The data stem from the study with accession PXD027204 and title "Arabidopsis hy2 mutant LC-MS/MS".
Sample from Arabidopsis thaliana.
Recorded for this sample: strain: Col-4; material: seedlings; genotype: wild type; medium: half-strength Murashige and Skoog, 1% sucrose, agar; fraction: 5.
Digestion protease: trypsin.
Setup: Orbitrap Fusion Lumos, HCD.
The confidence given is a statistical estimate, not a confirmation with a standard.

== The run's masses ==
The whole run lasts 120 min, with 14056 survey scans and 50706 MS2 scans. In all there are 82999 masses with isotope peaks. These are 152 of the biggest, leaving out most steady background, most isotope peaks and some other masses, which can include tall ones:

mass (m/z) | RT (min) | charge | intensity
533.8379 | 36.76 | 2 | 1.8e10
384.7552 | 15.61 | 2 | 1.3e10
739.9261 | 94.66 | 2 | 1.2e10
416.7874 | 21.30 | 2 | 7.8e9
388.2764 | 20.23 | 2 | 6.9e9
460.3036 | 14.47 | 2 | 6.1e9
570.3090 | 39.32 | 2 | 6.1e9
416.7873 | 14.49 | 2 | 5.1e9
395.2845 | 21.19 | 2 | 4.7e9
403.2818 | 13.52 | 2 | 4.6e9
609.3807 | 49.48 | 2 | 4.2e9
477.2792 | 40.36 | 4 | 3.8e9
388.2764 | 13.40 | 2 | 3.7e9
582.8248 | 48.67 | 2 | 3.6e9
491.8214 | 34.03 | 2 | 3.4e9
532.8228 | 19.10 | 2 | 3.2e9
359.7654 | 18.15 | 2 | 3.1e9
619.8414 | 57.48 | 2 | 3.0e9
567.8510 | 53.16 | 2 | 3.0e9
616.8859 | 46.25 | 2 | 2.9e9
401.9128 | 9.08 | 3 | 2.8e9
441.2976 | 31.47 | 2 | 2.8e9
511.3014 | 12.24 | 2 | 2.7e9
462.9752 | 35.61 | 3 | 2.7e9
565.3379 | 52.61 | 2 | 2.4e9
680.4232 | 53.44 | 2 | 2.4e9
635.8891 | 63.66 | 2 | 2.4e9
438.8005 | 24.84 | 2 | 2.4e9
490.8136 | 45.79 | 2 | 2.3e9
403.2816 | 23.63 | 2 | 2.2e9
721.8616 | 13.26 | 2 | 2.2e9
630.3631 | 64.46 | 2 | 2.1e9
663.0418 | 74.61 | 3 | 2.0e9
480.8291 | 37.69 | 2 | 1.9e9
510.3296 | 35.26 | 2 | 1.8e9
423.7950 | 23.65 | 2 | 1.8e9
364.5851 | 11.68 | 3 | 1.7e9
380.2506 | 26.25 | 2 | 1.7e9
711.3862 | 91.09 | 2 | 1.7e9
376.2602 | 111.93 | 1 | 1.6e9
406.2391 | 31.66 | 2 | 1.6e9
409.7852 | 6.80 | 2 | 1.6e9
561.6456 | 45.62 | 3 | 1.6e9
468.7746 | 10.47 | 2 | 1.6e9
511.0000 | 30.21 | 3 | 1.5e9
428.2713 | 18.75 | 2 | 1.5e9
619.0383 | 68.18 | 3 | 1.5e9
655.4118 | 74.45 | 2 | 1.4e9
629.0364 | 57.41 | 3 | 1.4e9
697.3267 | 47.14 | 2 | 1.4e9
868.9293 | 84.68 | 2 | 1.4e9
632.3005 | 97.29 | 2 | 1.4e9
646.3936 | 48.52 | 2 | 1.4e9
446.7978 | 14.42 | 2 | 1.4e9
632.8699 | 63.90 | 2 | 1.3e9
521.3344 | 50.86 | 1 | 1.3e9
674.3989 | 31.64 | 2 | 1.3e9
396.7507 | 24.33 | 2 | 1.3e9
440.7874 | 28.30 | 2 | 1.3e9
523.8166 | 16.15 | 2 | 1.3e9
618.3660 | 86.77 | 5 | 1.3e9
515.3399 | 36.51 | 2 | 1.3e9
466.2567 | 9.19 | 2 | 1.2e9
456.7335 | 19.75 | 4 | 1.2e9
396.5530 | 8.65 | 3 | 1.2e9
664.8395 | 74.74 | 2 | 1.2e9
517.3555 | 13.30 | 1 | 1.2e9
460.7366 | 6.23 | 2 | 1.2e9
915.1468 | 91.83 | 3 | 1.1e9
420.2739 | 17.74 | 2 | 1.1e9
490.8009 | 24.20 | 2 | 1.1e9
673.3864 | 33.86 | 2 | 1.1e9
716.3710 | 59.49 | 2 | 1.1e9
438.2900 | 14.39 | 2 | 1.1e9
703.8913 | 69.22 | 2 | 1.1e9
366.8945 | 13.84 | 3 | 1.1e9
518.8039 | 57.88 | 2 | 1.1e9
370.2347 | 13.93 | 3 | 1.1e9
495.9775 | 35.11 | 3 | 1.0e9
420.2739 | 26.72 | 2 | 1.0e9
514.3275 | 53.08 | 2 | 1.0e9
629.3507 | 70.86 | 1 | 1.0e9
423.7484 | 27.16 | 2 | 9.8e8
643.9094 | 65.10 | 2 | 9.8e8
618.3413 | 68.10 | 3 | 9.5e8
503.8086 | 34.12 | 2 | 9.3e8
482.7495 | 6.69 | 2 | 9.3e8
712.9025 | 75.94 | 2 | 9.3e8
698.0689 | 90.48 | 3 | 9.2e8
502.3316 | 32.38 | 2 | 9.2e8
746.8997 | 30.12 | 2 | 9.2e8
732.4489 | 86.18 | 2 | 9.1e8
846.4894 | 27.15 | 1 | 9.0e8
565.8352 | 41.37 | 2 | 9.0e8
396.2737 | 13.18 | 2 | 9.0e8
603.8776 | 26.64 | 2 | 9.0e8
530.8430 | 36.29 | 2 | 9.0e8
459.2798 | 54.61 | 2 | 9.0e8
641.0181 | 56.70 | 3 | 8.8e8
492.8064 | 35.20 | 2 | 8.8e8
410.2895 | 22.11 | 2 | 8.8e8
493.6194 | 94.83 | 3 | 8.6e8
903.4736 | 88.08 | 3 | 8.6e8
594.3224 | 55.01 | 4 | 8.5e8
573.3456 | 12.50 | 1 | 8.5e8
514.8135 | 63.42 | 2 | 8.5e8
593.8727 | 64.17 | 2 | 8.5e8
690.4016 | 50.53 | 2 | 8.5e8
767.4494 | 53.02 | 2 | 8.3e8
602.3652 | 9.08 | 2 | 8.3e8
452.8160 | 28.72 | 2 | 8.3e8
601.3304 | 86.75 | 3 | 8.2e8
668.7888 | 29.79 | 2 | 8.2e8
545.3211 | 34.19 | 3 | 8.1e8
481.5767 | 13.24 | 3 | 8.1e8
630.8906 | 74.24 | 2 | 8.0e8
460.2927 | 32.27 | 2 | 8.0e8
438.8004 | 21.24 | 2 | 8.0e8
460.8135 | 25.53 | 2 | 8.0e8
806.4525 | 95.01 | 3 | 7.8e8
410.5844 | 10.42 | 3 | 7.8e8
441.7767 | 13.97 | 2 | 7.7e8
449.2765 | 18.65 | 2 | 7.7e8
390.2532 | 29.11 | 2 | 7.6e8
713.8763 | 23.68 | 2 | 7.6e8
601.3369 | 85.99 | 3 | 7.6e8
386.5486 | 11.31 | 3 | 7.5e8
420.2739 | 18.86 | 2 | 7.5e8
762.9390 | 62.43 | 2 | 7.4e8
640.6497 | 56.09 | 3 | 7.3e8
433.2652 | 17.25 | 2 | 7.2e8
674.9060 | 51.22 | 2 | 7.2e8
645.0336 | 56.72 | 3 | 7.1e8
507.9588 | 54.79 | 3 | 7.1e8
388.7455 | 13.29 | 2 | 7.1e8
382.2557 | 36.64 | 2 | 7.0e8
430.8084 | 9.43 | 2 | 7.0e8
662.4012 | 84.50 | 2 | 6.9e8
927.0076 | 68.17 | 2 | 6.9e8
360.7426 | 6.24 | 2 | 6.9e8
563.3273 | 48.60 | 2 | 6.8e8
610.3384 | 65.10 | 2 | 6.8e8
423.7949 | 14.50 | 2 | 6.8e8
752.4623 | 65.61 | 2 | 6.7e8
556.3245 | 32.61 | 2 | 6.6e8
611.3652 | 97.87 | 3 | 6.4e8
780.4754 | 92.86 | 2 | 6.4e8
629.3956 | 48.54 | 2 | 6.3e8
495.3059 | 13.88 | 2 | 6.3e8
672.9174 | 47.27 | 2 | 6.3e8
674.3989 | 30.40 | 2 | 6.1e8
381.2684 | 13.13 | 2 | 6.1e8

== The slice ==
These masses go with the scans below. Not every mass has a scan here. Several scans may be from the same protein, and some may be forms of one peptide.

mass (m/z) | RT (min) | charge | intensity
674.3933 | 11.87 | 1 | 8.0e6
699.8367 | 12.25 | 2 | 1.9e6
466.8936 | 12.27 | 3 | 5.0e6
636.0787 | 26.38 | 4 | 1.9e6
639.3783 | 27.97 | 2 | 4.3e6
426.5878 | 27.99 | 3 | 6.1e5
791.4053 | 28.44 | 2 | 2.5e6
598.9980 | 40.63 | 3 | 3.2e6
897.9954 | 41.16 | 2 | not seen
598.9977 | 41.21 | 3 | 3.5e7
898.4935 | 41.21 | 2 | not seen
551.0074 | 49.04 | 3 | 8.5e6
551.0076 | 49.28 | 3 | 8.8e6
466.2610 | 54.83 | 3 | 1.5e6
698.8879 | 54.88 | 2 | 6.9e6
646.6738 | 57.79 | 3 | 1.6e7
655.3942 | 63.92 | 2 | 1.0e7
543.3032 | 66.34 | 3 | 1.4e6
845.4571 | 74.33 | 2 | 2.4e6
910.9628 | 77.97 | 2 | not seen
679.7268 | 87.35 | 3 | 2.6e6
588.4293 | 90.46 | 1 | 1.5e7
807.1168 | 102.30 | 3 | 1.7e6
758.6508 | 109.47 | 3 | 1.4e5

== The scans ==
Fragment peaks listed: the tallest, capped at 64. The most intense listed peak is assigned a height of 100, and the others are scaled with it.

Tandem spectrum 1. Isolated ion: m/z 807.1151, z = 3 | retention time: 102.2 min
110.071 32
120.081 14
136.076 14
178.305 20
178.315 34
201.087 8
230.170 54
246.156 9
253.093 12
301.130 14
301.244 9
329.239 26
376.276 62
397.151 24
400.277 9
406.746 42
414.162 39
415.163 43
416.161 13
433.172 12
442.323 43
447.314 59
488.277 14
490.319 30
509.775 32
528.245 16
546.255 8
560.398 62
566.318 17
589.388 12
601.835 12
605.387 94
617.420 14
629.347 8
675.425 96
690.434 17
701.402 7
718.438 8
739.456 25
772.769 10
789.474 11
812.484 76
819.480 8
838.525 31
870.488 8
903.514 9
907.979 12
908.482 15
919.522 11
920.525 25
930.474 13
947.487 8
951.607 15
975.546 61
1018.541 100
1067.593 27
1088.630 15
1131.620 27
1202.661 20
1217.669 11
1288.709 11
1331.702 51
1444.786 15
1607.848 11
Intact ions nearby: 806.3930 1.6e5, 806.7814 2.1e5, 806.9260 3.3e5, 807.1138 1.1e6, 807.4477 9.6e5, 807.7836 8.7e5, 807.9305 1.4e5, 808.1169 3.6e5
Labelled peaks: 110.071 (Imm-H) | 136.076 (Imm-Y) | 201.087 (internal-AE) | 230.170 (tag ion) | 253.093 (internal-HD) | 301.130 (internal-YH) | 301.244 (a1) | 329.239 (b1) | 376.276 (y1) | 406.746 (y5++) | 414.162 (internal-PSND) | 442.323 (b2) | 447.314 (y2) | 488.277 (y6++) | 560.398 (y3) | 605.387 (b3) | 675.425 (y4) | 701.402 (y10++) | 789.474 (b5) | 812.484 (y5) | 903.514 (b6) | 907.979 (y14++) | 908.482 (y14++ 13C) | 930.474 (b14++) | 975.546 (y6) | 1018.541 (b7) | 1088.630 (y7) | 1131.620 (b8) | 1202.661 (b9) | 1217.669 (y8) | 1288.709 (y9) | 1331.702 (b10) | 1444.786 (b11) | 1607.848 (b12)
Putative peptide: [+229.1629]-VIYPSNDIAEIYHDLAK[+229.1629] (99%)
From: TRUD domain-containing protein (AN1_LOCUS11774, A0A654F5B2)

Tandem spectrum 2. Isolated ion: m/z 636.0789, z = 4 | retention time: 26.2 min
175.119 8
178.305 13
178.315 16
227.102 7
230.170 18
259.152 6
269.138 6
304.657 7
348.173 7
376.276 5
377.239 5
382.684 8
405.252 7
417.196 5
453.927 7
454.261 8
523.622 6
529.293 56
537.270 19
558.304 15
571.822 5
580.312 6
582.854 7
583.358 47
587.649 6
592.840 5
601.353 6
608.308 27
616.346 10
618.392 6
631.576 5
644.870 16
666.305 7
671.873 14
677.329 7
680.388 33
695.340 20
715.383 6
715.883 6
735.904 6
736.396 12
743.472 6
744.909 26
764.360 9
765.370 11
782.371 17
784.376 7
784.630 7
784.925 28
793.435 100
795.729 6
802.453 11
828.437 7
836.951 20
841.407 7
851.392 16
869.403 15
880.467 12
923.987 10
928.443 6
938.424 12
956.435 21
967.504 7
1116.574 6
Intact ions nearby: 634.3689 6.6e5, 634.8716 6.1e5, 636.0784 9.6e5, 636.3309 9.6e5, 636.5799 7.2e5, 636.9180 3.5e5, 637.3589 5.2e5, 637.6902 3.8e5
Labelled peaks: 175.119 (y1) | 227.102 (internal-PE) | 230.170 (tag ion) | 377.239 (b1) | 453.927 (y10+++) | 454.261 (y10+++ 13C) | 529.293 (y12+++) | 537.270 (b2) | 558.304 (y13+++) | 580.312 (a3) | 592.840 (y8-NH3++) | 601.353 (y8++) | 608.308 (b3) | 631.576 (precursor-H2O++++) | 644.870 (y9++) | 671.873 (y10-NH3++) | 677.329 (b4-H2O) | 680.388 (y10++) | 695.340 (b4) | 735.904 (y11-H2O++) | 736.396 (y11-NH3++) | 743.472 (y4) | 744.909 (y11++) | 764.360 (b5-H2O) | 782.371 (b5) | 784.925 (y12-NH3++) | 793.435 (y12++) | 828.437 (y13-NH3++) | 836.951 (y13++) | 841.407 (a6) | 851.392 (b6-H2O) | 869.403 (b6) | 880.467 (y14++) | 923.987 (y15++) | 928.443 (a7) | 938.424 (b7-H2O) | 956.435 (b7) | 967.504 (y16++)
Putative peptide: [+229.1629]-FC[+57.0215]ASSSSPEASSSQRPNK[+229.1629]R (99%)
From: AAA+ ATPase domain-containing protein (At4g02480, A0A178UYB6)

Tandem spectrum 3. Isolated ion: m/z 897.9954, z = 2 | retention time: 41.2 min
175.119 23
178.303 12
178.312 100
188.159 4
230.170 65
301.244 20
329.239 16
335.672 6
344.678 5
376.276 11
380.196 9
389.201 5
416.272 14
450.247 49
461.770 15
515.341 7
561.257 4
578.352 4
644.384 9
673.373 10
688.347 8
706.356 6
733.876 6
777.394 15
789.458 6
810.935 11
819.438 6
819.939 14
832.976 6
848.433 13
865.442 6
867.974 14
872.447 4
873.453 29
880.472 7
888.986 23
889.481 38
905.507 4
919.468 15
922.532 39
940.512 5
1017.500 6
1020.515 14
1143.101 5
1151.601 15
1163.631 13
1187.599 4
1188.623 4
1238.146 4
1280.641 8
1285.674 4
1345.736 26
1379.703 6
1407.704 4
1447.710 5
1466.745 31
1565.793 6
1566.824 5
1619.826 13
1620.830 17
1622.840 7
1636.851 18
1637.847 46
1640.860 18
Labelled peaks: 175.119 (y1) | 230.170 (tag ion) | 301.244 (a1) | 329.239 (b1) | 416.272 (b2) | 450.247 (y3) | 461.770 (y5++) | 515.341 (b3) | 644.384 (b4) | 673.373 (b8++) | 733.876 (y10++) | 810.935 (b10++) | 873.453 (b6) | 888.986 (precursor-H2O++) | 889.481 (precursor-NH3++) | 905.507 (y5-NH3) | 922.532 (y5) | 1151.601 (y7) | 1280.641 (y8) | 1345.736 (b8) | 1379.703 (y9) | 1466.745 (y10)
Putative peptide: [+229.1629]-VSVENDK[+229.1629]DFQR (99%)
From: Phosphoethanolamine N-methyltransferase 2 (NMT2, Q944H0)

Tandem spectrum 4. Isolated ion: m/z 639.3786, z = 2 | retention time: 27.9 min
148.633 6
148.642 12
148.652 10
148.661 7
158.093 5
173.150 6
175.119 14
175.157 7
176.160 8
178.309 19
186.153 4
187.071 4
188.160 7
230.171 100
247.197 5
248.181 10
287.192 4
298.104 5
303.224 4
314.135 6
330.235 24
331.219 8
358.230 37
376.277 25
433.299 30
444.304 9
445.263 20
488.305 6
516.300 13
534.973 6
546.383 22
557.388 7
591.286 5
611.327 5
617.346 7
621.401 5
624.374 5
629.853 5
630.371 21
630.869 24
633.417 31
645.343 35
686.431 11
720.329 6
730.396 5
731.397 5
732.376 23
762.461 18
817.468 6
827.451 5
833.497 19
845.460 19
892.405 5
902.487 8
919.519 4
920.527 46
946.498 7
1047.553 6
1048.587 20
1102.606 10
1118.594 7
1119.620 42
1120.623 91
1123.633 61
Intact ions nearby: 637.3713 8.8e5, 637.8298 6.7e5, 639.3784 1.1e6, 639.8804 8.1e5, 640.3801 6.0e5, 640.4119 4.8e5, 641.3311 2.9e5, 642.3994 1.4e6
Labelled peaks: 230.171 (tag ion) | 330.235 (a1) | 358.230 (b1) | 376.277 (y1) | 433.299 (y2) | 445.263 (b2) | 488.305 (a3) | 516.300 (b3) | 546.383 (y3) | 617.346 (a4) | 630.371 (precursor-H2O++) | 630.869 (precursor-NH3++) | 633.417 (y4) | 645.343 (b4) | 732.376 (b5) | 762.461 (y5) | 817.468 (a6) | 827.451 (b6-H2O) | 833.497 (y6) | 845.460 (b6) | 902.487 (b7) | 920.527 (y7)
Putative peptide: [+229.1629]-QSAESLGK[+229.1629] (99%)
From: TRUD domain-containing protein (AN1_LOCUS11774, A0A654F5B2)
Apparently also in the isolation window: [+229.1629]-TILEQSNSR, charge 2, m/z 638.86; its peaks: 175.119 (y1) | 444.304 (b2) | 557.388 (b3) | 591.286 (y5) | 686.431 (b4) | 720.329 (y6) | 946.498 (y8) | 1102.606 (b8)

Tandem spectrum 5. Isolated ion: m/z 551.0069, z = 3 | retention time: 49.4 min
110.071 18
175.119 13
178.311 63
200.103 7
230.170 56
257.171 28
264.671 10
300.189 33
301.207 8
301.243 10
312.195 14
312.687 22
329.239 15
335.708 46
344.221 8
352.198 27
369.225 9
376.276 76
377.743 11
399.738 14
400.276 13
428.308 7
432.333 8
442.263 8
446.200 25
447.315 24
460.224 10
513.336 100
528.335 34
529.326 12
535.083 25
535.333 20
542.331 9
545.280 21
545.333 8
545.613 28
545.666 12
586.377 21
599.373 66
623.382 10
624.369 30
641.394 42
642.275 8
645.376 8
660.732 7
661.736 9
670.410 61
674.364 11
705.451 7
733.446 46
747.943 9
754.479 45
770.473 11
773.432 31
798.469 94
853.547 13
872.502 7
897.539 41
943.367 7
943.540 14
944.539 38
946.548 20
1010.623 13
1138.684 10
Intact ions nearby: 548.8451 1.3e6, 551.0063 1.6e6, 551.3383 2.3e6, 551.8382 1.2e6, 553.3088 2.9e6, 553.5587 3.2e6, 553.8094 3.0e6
Labelled peaks: 110.071 (Imm-H) | 200.103 (internal-QA) | 230.170 (tag ion) | 257.171 (y2++) | 301.207 (b1) | 312.687 (y3-NH3++) | 376.276 (y1) | 377.743 (y4++) | 400.276 (b2) | 513.336 (y2) | 528.335 (b3) | 545.333 (precursor-NH3+++) | 545.666 (precursor-NH3+++ 13C) | 599.373 (b4) | 623.382 (y3-H2O) | 624.369 (y3-NH3) | 641.394 (y3) | 670.410 (b5) | 754.479 (y4) | 770.473 (a6) | 798.469 (b6) | 853.547 (y5) | 897.539 (b7) | 1010.623 (b8) | 1138.684 (b9)
Putative peptide: [+229.1629]-AVQAAQVLQHK[+229.1629] (99%)
From: AAA+ ATPase domain-containing protein (At4g02480, A0A178UYB6)

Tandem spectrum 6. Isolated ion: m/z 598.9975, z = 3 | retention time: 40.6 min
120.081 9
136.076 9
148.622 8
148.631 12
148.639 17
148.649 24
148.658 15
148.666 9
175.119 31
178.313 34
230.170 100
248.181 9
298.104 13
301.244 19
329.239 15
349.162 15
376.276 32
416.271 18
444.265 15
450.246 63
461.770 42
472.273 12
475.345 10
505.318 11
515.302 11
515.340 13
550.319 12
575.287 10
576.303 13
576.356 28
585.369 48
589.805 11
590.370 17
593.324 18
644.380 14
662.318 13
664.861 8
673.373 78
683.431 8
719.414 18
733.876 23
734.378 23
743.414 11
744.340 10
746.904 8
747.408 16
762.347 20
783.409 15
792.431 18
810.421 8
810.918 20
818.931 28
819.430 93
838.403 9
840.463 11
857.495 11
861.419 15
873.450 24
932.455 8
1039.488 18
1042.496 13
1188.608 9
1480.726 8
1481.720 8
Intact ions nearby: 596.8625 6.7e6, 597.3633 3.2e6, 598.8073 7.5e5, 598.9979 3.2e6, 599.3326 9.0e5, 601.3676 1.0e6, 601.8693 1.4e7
Same neutral mass as scan 3, in a different charge state. Shared peaks include that scan's b3, b4, b6, b8++, y1, y3, y5++ and y10++.
Labelled peaks: 120.081 (Imm-F) | 175.119 (y1) | 230.170 (tag ion) | 301.244 (a1) | 329.239 (b1) | 416.271 (b2) | 450.246 (y3) | 461.770 (y5++) | 515.340 (b3) | 576.303 (y7++) | 593.324 (precursor-NH3+++) | 644.380 (b4) | 664.861 (b8-NH3++) | 673.373 (b8++) | 733.876 (y10++) | 734.378 (y10++ 13C) | 746.904 (b9++) | 873.450 (b6)
Putative peptide: [+229.1629]-VSVENDK[+229.1629]DFQR (99%)
From: Phosphoethanolamine N-methyltransferase 2 (NMT2, Q944H0)

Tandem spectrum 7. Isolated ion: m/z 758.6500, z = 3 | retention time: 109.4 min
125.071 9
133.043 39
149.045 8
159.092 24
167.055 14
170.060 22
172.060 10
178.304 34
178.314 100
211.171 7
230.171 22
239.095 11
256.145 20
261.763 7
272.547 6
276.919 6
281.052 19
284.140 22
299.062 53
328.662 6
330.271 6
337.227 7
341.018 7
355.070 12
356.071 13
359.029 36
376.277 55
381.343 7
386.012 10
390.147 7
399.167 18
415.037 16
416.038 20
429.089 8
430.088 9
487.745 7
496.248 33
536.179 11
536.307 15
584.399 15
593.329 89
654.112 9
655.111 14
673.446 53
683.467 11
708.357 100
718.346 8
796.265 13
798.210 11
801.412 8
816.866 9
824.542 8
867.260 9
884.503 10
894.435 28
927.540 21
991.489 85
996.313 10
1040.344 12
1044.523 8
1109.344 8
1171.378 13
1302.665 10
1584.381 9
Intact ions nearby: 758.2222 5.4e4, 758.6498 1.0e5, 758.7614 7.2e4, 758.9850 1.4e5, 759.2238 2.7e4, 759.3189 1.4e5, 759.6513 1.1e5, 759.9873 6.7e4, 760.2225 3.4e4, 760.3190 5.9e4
Labelled peaks: none made
Putative peptide: none found

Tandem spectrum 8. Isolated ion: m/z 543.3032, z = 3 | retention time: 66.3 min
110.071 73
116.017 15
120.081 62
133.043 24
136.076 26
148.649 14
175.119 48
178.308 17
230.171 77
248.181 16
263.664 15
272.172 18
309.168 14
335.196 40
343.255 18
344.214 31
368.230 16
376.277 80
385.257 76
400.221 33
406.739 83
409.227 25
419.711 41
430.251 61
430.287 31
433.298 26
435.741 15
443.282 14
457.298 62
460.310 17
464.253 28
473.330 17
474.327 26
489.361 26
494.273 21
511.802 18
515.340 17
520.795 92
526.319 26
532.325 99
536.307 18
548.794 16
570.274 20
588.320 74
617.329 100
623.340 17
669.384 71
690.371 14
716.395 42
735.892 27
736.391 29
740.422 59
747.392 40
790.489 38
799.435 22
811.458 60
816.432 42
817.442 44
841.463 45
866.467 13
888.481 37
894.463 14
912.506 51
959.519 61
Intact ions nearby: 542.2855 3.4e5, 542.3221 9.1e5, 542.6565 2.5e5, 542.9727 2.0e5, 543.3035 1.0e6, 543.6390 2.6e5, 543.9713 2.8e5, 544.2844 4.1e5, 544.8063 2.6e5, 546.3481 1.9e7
Labelled peaks: 110.071 (Imm-H) | 120.081 (Imm-F) | 133.043 (Imm-C(cam)) | 175.119 (y1) | 230.171 (tag ion) | 335.196 (y5++) | 344.214 (b1) | 368.230 (y3-NH3) | 385.257 (y3) | 457.298 (b2) | 532.325 (y4) | 548.794 (b8++) | 617.329 (b3) | 669.384 (y5) | 716.395 (b4) | 740.422 (y6) | 799.435 (b5-H2O) | 811.458 (y7) | 817.442 (b5) | 888.481 (b6) | 912.506 (y8) | 959.519 (b7)
Putative peptide: [+229.1629]-NLC[+57.0215]VTAAHFPIR (99%)
From: AAA+ ATPase domain-containing protein (At4g02480, A0A178UYB6)

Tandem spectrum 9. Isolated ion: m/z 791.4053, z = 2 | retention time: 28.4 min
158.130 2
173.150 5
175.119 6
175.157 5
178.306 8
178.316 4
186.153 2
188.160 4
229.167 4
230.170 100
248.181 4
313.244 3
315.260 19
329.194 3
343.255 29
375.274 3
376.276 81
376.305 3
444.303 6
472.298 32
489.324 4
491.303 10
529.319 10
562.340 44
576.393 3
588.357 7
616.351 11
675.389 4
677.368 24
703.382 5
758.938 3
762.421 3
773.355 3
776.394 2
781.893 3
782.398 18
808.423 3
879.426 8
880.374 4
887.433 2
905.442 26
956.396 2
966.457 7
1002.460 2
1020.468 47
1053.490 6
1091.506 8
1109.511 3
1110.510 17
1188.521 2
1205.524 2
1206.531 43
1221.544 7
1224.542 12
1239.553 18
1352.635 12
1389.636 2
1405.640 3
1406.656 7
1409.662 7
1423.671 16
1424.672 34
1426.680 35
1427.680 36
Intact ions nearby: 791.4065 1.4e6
Labelled peaks: 230.170 (tag ion) | 315.260 (a1) | 343.255 (b1) | 376.276 (y1) | 444.303 (a2) | 472.298 (b2) | 491.303 (y2) | 529.319 (b3) | 562.340 (y3) | 588.357 (a4) | 616.351 (b4) | 675.389 (a5) | 677.368 (y4) | 703.382 (b5) | 782.398 (precursor-H2O++) | 879.426 (y6) | 887.433 (b7-H2O) | 905.442 (b7) | 966.457 (y7) | 1002.460 (b8-H2O) | 1020.468 (b8) | 1053.490 (y8) | 1091.506 (b9) | 1110.510 (y9) | 1188.521 (b10-H2O) | 1206.531 (b10) | 1221.544 (y10-H2O) | 1239.553 (y10)
Putative peptide: [+229.1629]-LEGSSSDDADK[+229.1629] (99%)
From: AAA+ ATPase domain-containing protein (At4g02480, A0A178UYB6)

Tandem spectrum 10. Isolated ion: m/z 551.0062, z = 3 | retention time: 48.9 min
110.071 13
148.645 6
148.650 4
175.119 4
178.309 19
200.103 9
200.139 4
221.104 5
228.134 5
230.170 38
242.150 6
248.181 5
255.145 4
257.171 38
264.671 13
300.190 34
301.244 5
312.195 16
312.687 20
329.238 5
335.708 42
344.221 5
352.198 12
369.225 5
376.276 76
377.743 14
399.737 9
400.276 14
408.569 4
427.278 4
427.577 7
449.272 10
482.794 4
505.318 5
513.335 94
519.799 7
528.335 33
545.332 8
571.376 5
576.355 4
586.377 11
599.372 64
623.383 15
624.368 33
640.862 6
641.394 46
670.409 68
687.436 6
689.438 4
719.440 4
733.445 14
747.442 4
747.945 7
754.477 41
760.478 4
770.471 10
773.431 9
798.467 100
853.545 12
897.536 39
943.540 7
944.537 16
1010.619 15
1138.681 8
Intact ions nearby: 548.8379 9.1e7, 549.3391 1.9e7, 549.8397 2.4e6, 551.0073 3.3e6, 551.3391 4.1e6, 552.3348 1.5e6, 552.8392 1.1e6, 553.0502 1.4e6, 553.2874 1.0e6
Same precursor as scan 5. Recurring here: that scan's b9, y1, y2, y2++, y3, y4, y4++ and y5.
Labelled peaks: 110.071 (Imm-H) | 200.103 (internal-QA) | 200.139 (internal-VQ-CO) | 228.134 (internal-VQ) | 230.170 (tag ion) | 242.150 (internal-LQ) | 257.171 (y2++) | 312.687 (y3-NH3++) | 369.225 (y4-NH3++) | 376.276 (y1) | 377.743 (y4++) | 400.276 (b2) | 427.278 (y5++) | 482.794 (y6-NH3++) | 513.335 (y2) | 528.335 (b3) | 545.332 (precursor-NH3+++) | 571.376 (a4) | 599.372 (b4) | 623.383 (y3-H2O) | 624.368 (y3-NH3) | 641.394 (y3) | 670.409 (b5) | 754.477 (y4) | 770.471 (a6) | 798.467 (b6) | 853.545 (y5) | 897.536 (b7) | 1010.619 (b8) | 1138.681 (b9)
Putative peptide: [+229.1629]-AVQAAQVLQHK[+229.1629] (99%)
From: AAA+ ATPase domain-containing protein (At4g02480, A0A178UYB6)

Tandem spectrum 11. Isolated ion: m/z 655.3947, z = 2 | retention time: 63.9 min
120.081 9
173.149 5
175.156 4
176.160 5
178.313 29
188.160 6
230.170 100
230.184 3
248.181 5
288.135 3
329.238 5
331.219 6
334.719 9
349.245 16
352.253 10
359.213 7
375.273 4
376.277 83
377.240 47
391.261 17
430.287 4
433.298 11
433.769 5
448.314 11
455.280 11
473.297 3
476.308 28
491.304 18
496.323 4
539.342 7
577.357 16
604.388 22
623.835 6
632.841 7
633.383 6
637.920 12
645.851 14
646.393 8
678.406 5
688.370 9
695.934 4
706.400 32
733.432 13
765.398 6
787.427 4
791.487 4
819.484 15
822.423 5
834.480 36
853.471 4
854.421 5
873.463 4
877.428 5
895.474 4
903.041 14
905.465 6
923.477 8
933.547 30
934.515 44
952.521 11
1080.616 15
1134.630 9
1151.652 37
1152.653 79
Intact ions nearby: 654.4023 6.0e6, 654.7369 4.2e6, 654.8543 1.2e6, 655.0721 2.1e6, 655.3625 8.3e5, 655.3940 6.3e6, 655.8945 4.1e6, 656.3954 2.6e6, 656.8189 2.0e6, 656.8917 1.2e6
Labelled peaks: 120.081 (Imm-F) | 230.170 (tag ion) | 349.245 (a1) | 376.277 (y1) | 377.240 (b1) | 448.314 (a2) | 473.297 (y2-H2O) | 476.308 (b2) | 491.304 (y2) | 577.357 (b3) | 604.388 (y3) | 646.393 (precursor-H2O++) | 678.406 (a4) | 706.400 (b4) | 733.432 (y4) | 791.487 (a5) | 819.484 (b5) | 834.480 (y5) | 933.547 (y6) | 934.515 (b6)
Putative peptide: [+229.1629]-FVTEIDK[+229.1629] (99%)
From: Protein TRIGALACTOSYLDIACYLGLYCEROL 4, chloroplastic (TGD4, Q9M903)

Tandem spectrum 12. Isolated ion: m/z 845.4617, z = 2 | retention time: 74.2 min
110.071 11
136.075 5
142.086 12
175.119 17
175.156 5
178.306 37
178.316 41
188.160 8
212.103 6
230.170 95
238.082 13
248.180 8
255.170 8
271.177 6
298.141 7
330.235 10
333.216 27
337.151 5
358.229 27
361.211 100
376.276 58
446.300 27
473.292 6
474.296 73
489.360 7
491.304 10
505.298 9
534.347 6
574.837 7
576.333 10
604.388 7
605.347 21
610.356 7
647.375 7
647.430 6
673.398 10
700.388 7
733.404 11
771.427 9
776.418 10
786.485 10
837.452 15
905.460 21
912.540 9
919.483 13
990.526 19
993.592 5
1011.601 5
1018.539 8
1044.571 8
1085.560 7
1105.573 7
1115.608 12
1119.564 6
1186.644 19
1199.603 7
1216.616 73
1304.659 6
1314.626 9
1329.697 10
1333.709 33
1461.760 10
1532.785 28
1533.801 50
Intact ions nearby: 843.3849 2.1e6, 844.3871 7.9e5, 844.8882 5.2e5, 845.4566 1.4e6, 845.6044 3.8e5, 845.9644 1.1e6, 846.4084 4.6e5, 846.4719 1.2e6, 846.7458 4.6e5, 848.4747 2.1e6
Labelled peaks: none made
Putative peptide: no confident match

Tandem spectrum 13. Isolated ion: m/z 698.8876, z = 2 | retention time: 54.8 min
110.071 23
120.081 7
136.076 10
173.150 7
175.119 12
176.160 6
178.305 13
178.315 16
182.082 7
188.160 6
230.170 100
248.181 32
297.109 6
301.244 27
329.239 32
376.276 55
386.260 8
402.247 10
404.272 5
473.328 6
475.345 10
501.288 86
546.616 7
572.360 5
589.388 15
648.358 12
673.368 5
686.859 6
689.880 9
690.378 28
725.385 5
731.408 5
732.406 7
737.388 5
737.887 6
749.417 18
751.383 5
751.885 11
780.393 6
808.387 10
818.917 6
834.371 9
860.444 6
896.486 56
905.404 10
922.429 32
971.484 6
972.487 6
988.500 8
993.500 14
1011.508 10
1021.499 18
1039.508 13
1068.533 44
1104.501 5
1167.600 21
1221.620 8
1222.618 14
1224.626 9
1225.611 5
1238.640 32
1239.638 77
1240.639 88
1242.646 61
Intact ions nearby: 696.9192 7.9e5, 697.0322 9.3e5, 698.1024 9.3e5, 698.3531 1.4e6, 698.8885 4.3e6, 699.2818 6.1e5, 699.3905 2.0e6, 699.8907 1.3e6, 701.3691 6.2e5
Labelled peaks: 120.081 (Imm-F) | 230.170 (tag ion) | 301.244 (a1) | 329.239 (b1) | 376.276 (y1) | 386.260 (b2) | 475.345 (y2) | 501.288 (b3) | 572.360 (y3-NH3) | 589.388 (y3) | 648.358 (b4) | 689.880 (precursor-H2O++) | 690.378 (precursor-NH3++) | 731.408 (y4-H2O) | 749.417 (y4) | 780.393 (a5) | 808.387 (b5) | 896.486 (y5) | 905.404 (b6-NH3) | 922.429 (b6) | 993.500 (y6-H2O) | 1011.508 (y6) | 1021.499 (b7) | 1068.533 (y7)
Putative peptide: [+229.1629]-VGDFC[+57.0215]NVK[+229.1629] (99%)
From: TRUD domain-containing protein (AN1_LOCUS11774, A0A654F5B2)

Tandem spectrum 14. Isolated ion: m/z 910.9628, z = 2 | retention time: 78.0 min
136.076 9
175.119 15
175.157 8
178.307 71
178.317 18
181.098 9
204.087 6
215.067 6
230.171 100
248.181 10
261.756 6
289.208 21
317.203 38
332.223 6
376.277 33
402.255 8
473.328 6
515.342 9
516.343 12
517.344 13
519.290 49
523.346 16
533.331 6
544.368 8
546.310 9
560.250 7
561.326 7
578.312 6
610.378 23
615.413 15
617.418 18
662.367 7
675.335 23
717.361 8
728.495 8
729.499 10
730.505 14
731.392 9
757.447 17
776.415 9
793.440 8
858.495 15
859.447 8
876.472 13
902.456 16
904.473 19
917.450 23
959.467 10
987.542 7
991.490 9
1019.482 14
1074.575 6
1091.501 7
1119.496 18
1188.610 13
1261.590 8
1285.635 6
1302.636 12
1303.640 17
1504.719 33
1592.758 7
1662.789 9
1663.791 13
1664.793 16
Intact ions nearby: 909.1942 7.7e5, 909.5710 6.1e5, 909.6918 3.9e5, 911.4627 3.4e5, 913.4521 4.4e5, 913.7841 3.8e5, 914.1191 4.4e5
Labelled peaks: 175.119 (y1) | 230.171 (tag ion) | 289.208 (a1) | 317.203 (b1) | 519.290 (y5) | 533.331 (a3) | 561.326 (b3) | 662.367 (b4) | 776.415 (b5) | 902.456 (precursor-NH3++) | 904.473 (b6) | 917.450 (y8) | 1302.636 (b9) | 1303.640 (b9 13C) | 1504.719 (y13)
Putative peptide: [+229.1629]-SPFTNQPWDSGSLR (99%)
From: Trafficking protein particle complex II-specific subunit 120 homolog (TRS120, Q9FY61)

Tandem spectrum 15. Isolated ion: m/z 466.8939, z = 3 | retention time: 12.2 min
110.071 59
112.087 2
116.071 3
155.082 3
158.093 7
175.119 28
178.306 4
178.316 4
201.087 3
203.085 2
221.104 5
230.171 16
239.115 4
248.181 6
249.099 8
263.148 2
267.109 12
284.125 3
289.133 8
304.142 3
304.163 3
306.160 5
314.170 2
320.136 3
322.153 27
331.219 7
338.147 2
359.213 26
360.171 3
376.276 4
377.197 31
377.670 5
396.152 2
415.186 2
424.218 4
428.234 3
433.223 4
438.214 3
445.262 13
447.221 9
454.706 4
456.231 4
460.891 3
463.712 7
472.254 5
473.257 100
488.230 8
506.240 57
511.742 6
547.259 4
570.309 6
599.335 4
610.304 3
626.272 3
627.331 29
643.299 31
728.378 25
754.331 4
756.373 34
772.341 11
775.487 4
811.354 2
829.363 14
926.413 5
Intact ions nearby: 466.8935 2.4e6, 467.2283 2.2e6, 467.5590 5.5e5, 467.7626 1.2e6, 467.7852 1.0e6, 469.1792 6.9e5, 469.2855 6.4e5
Labelled peaks: 110.071 (Imm-H) | 112.087 (Imm-R-NH3) | 155.082 (internal-PG) | 158.093 (y1-NH3) | 175.119 (y1) | 201.087 (internal-EA) | 203.085 (internal-AM) | 230.171 (tag ion) | 239.115 (internal-EH-CO) | 249.099 (internal-EH-H2O) | 267.109 (internal-EH) | 284.125 (internal-PGE) | 289.133 (y2-NH3) | 306.160 (y2) | 320.136 (internal-HEA-H2O) | 322.153 (y5++) | 331.219 (a1) | 338.147 (internal-HEA) | 359.213 (b1) | 360.171 (y3-NH3) | 377.197 (y3) | 377.670 (y6-H2O++) | 396.152 (internal-EHE) | 415.186 (y7++) | 438.214 (b6-H2O++) | 445.262 (a2) | 447.221 (b6++) | 454.706 (y8-H2O++) | 456.231 (b2-NH3) | 460.891 (precursor-H2O+++) | 463.712 (y8++) | 473.257 (b2) | 488.230 (y4-H2O) | 506.240 (y4) | 511.742 (b7++) | 547.259 (b8++) | 570.309 (b3) | 599.335 (a4) | 610.304 (b4-NH3) | 626.272 (y5-NH3) | 627.331 (b4) | 643.299 (y5) | 728.378 (a5) | 754.331 (y6-H2O) | 756.373 (b5) | 772.341 (y6) | 811.354 (y7-H2O) | 829.363 (y7) | 926.413 (y8)
Putative peptide: [+229.1629]-ENPGEHEAMR (99%)
From: AAA+ ATPase domain-containing protein (At4g02480, A0A178UYB6)

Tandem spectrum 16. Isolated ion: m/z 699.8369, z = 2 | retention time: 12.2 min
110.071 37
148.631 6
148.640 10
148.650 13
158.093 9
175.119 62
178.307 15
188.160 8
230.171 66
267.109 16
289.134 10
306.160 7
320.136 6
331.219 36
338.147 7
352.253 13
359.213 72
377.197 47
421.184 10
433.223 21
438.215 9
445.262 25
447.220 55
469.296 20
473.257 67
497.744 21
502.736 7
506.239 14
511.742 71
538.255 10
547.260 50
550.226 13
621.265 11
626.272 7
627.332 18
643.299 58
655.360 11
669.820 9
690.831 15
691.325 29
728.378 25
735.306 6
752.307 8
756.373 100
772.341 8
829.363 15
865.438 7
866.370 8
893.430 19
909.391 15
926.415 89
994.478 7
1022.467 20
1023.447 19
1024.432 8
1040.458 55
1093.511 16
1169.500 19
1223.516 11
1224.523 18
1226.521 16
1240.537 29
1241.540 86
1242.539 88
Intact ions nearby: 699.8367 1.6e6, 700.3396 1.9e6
Same neutral mass as scan 15, at another charge and at about the same time. Shared peaks include that scan's y1, y2, y3, y4, y5, y6, y7 and y8.
Labelled peaks: 110.071 (Imm-H) | 158.093 (y1-NH3) | 175.119 (y1) | 230.171 (tag ion) | 267.109 (internal-EH) | 289.134 (y2-NH3) | 306.160 (y2) | 320.136 (internal-HEA-H2O) | 331.219 (a1) | 338.147 (internal-HEA) | 359.213 (b1) | 377.197 (y3) | 421.184 (internal-PGEH) | 438.215 (b6-H2O++) | 445.262 (a2) | 447.220 (b6++) | 473.257 (b2) | 502.736 (b7-H2O++) | 506.239 (y4) | 511.742 (b7++) | 538.255 (b8-H2O++) | 547.260 (b8++) | 550.226 (internal-PGEHE) | 621.265 (internal-PGEHEA) | 626.272 (y5-NH3) | 627.332 (b4) | 643.299 (y5) | 690.831 (precursor-H2O++) | 691.325 (precursor-NH3++) | 728.378 (a5) | 756.373 (b5) | 772.341 (y6) | 829.363 (y7) | 865.438 (a6) | 893.430 (b6) | 909.391 (y8-NH3) | 926.415 (y8) | 994.478 (a7) | 1022.467 (b7) | 1040.458 (y9) | 1093.511 (b8)
Putative peptide: [+229.1629]-ENPGEHEAMR (99%)
From: AAA+ ATPase domain-containing protein (At4g02480, A0A178UYB6)

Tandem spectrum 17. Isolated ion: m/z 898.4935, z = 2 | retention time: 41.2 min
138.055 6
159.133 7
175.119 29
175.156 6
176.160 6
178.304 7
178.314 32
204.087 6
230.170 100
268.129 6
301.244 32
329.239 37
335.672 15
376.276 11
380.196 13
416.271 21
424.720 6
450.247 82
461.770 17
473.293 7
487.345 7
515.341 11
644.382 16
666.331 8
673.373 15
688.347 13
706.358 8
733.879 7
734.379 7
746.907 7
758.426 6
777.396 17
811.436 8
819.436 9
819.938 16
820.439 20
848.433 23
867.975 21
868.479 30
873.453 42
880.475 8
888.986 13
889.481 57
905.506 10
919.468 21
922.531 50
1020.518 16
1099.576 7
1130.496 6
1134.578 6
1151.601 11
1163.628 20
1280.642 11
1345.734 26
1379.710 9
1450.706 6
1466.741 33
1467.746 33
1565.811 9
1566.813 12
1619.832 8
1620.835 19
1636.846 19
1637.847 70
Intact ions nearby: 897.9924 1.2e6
Labelled peaks: 175.119 (y1) | 230.170 (tag ion) | 301.244 (a1) | 329.239 (b1) | 416.271 (b2) | 450.247 (y3) | 461.770 (y5++) | 473.293 (internal-DK[+229.1629]) | 487.345 (a3) | 515.341 (b3) | 644.382 (b4) | 673.373 (b8++) | 733.879 (y10++) | 734.379 (y10++ 13C) | 746.907 (b9++) | 758.426 (b5) | 873.453 (b6) | 888.986 (precursor-H2O++) | 889.481 (precursor-NH3++) | 905.506 (y5-NH3) | 922.531 (y5) | 1134.578 (y7-NH3) | 1151.601 (y7) | 1280.642 (y8) | 1345.734 (b8) | 1379.710 (y9) | 1466.741 (y10) | 1467.746 (y10 13C)
Putative peptide: [+229.1629]-VSVENDK[+229.1629]DFQR at M+1 (99%)
From: Phosphoethanolamine N-methyltransferase 2 (NMT2, Q944H0)

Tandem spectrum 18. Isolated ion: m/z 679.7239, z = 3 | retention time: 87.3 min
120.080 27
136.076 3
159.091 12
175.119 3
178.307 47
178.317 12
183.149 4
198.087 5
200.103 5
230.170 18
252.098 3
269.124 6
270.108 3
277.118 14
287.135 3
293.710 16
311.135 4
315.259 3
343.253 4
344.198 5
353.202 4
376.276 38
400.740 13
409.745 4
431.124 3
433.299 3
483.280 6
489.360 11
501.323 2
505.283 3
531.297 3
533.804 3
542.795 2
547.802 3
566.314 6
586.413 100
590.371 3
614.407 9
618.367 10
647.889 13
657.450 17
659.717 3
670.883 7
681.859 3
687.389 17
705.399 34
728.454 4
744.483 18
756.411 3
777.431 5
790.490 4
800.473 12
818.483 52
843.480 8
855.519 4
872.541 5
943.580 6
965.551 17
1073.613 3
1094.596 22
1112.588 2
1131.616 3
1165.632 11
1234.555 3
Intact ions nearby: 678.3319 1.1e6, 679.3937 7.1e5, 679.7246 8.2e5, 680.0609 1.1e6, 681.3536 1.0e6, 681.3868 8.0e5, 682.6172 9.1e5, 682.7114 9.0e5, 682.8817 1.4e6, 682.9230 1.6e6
Labelled peaks: 120.080 (Imm-F) | 200.103 (internal-AQ) | 230.170 (tag ion) | 269.124 (internal-AQS-H2O) | 277.118 (internal-FE) | 287.135 (internal-AQS) | 293.710 (y3++) | 376.276 (y1) | 489.360 (y2) | 505.283 (b3) | 586.413 (y3) | 590.371 (a4) | 618.367 (b4) | 657.450 (y4) | 687.389 (b5-H2O) | 705.399 (b5) | 744.483 (y5) | 790.490 (a6) | 800.473 (b6-H2O) | 818.483 (b6) | 855.519 (y6-NH3) | 872.541 (y6) | 943.580 (y7) | 965.551 (b7) | 1094.596 (b8) | 1165.632 (b9)
Putative peptide: [+229.1629]-TSSLSLFEAQSAPLK[+229.1629] (99%)
From: a variant or close relative of AAA+ ATPase domain-containing protein (At4g02480, A0A178UYB6)

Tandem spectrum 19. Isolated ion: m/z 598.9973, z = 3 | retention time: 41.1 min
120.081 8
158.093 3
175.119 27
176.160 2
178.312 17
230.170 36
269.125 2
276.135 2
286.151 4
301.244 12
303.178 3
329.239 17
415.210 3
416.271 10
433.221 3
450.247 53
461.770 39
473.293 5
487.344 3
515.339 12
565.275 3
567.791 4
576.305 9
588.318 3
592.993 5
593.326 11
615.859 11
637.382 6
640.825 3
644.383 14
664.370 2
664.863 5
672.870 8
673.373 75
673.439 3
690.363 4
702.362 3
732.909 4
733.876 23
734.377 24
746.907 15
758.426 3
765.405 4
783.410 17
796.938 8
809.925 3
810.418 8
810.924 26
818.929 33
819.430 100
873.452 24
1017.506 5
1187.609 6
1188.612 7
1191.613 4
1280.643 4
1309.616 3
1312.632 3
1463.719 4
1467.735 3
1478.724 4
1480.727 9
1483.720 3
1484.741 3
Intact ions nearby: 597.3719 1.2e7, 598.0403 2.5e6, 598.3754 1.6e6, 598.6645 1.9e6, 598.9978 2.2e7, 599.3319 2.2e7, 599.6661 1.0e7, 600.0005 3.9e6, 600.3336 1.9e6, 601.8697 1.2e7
Same precursor as scan 6. The peaks in common include that scan's b6, b8++, b9++, y1, y3, y5++, y7++ and y10++.
Labelled peaks: 120.081 (Imm-F) | 158.093 (y1-NH3) | 175.119 (y1) | 230.170 (tag ion) | 276.135 (internal-FQ) | 286.151 (y2-NH3) | 301.244 (a1) | 303.178 (y2) | 329.239 (b1) | 416.271 (b2) | 433.221 (y3-NH3) | 450.247 (y3) | 461.770 (y5++) | 473.293 (internal-DK[+229.1629]) | 487.344 (a3) | 515.339 (b3) | 565.275 (y4) | 567.791 (y7-NH3++) | 576.305 (y7++) | 588.318 (internal-DK[+229.1629]D) | 592.993 (precursor-H2O+++) | 593.326 (precursor-NH3+++) | 615.859 (b7++) | 640.825 (y8++) | 644.383 (b4) | 664.370 (b8-H2O++) | 664.863 (b8-NH3++) | 673.373 (b8++) | 690.363 (y9++) | 702.362 (internal-NDK[+229.1629]D) | 733.876 (y10++) | 734.377 (y10++ 13C) | 746.907 (b9++) | 758.426 (b5) | 873.452 (b6) | 1280.643 (y8)
Putative peptide: [+229.1629]-VSVENDK[+229.1629]DFQR (99%)
From: Phosphoethanolamine N-methyltransferase 2 (NMT2, Q944H0)

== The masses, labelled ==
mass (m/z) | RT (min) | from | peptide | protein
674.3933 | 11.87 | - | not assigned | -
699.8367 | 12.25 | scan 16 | [+229.1629]-ENPGEHEAMR | AAA+ ATPase domain-containing protein (A0A178UYB6)
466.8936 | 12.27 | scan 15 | [+229.1629]-ENPGEHEAMR | AAA+ ATPase domain-containing protein (A0A178UYB6)
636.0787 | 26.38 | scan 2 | [+229.1629]-FC[+57.0215]ASSSSPEASSSQRPNK[+229.1629]R | AAA+ ATPase domain-containing protein (A0A178UYB6)
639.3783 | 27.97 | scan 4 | [+229.1629]-QSAESLGK[+229.1629] | TRUD domain-containing protein (A0A654F5B2)
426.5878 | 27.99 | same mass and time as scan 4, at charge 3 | [+229.1629]-QSAESLGK[+229.1629] | TRUD domain-containing protein (A0A654F5B2)
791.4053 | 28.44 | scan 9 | [+229.1629]-LEGSSSDDADK[+229.1629] | AAA+ ATPase domain-containing protein (A0A178UYB6)
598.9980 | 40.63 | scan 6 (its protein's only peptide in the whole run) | [+229.1629]-VSVENDK[+229.1629]DFQR | NMT2 (rests on one peptide)
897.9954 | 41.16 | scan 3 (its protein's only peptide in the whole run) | [+229.1629]-VSVENDK[+229.1629]DFQR | NMT2 (rests on one peptide)
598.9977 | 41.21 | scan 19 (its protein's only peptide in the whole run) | [+229.1629]-VSVENDK[+229.1629]DFQR | NMT2 (rests on one peptide)
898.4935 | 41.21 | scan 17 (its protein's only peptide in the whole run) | [+229.1629]-VSVENDK[+229.1629]DFQR at M+1 | NMT2 (rests on one peptide)
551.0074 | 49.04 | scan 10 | [+229.1629]-AVQAAQVLQHK[+229.1629] | AAA+ ATPase domain-containing protein (A0A178UYB6)
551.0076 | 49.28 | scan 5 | [+229.1629]-AVQAAQVLQHK[+229.1629] | AAA+ ATPase domain-containing protein (A0A178UYB6)
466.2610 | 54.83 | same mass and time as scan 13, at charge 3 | [+229.1629]-VGDFC[+57.0215]NVK[+229.1629] | TRUD domain-containing protein (A0A654F5B2)
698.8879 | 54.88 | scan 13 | [+229.1629]-VGDFC[+57.0215]NVK[+229.1629] | TRUD domain-containing protein (A0A654F5B2)
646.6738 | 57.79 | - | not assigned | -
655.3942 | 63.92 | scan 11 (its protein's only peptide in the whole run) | [+229.1629]-FVTEIDK[+229.1629] | TGD4 (rests on one peptide)
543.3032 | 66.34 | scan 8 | [+229.1629]-NLC[+57.0215]VTAAHFPIR | AAA+ ATPase domain-containing protein (A0A178UYB6)
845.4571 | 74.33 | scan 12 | not assigned | -
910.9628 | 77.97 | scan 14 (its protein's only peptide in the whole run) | [+229.1629]-SPFTNQPWDSGSLR | TRS120 (rests on one peptide)
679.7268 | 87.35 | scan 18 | [+229.1629]-TSSLSLFEAQSAPLK[+229.1629] | a variant or close relative of AAA+ ATPase domain-containing protein (A0A178UYB6)
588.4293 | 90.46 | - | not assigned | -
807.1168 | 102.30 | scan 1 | [+229.1629]-VIYPSNDIAEIYHDLAK[+229.1629] | TRUD domain-containing protein (A0A654F5B2)
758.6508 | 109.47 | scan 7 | not assigned | -

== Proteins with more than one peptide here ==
- Scans 1, 4 and 13: 3 peptides of TRUD domain-containing protein (AN1_LOCUS11774, A0A654F5B2). These scans cover residues 296-303, 333-340 and 566-582 of its 731 residues.
- Scans 2, 5, 8, 9, 10, 15, 16 and 18: 6 peptides of AAA+ ATPase domain-containing protein (At4g02480, A0A178UYB6) or of its close relatives.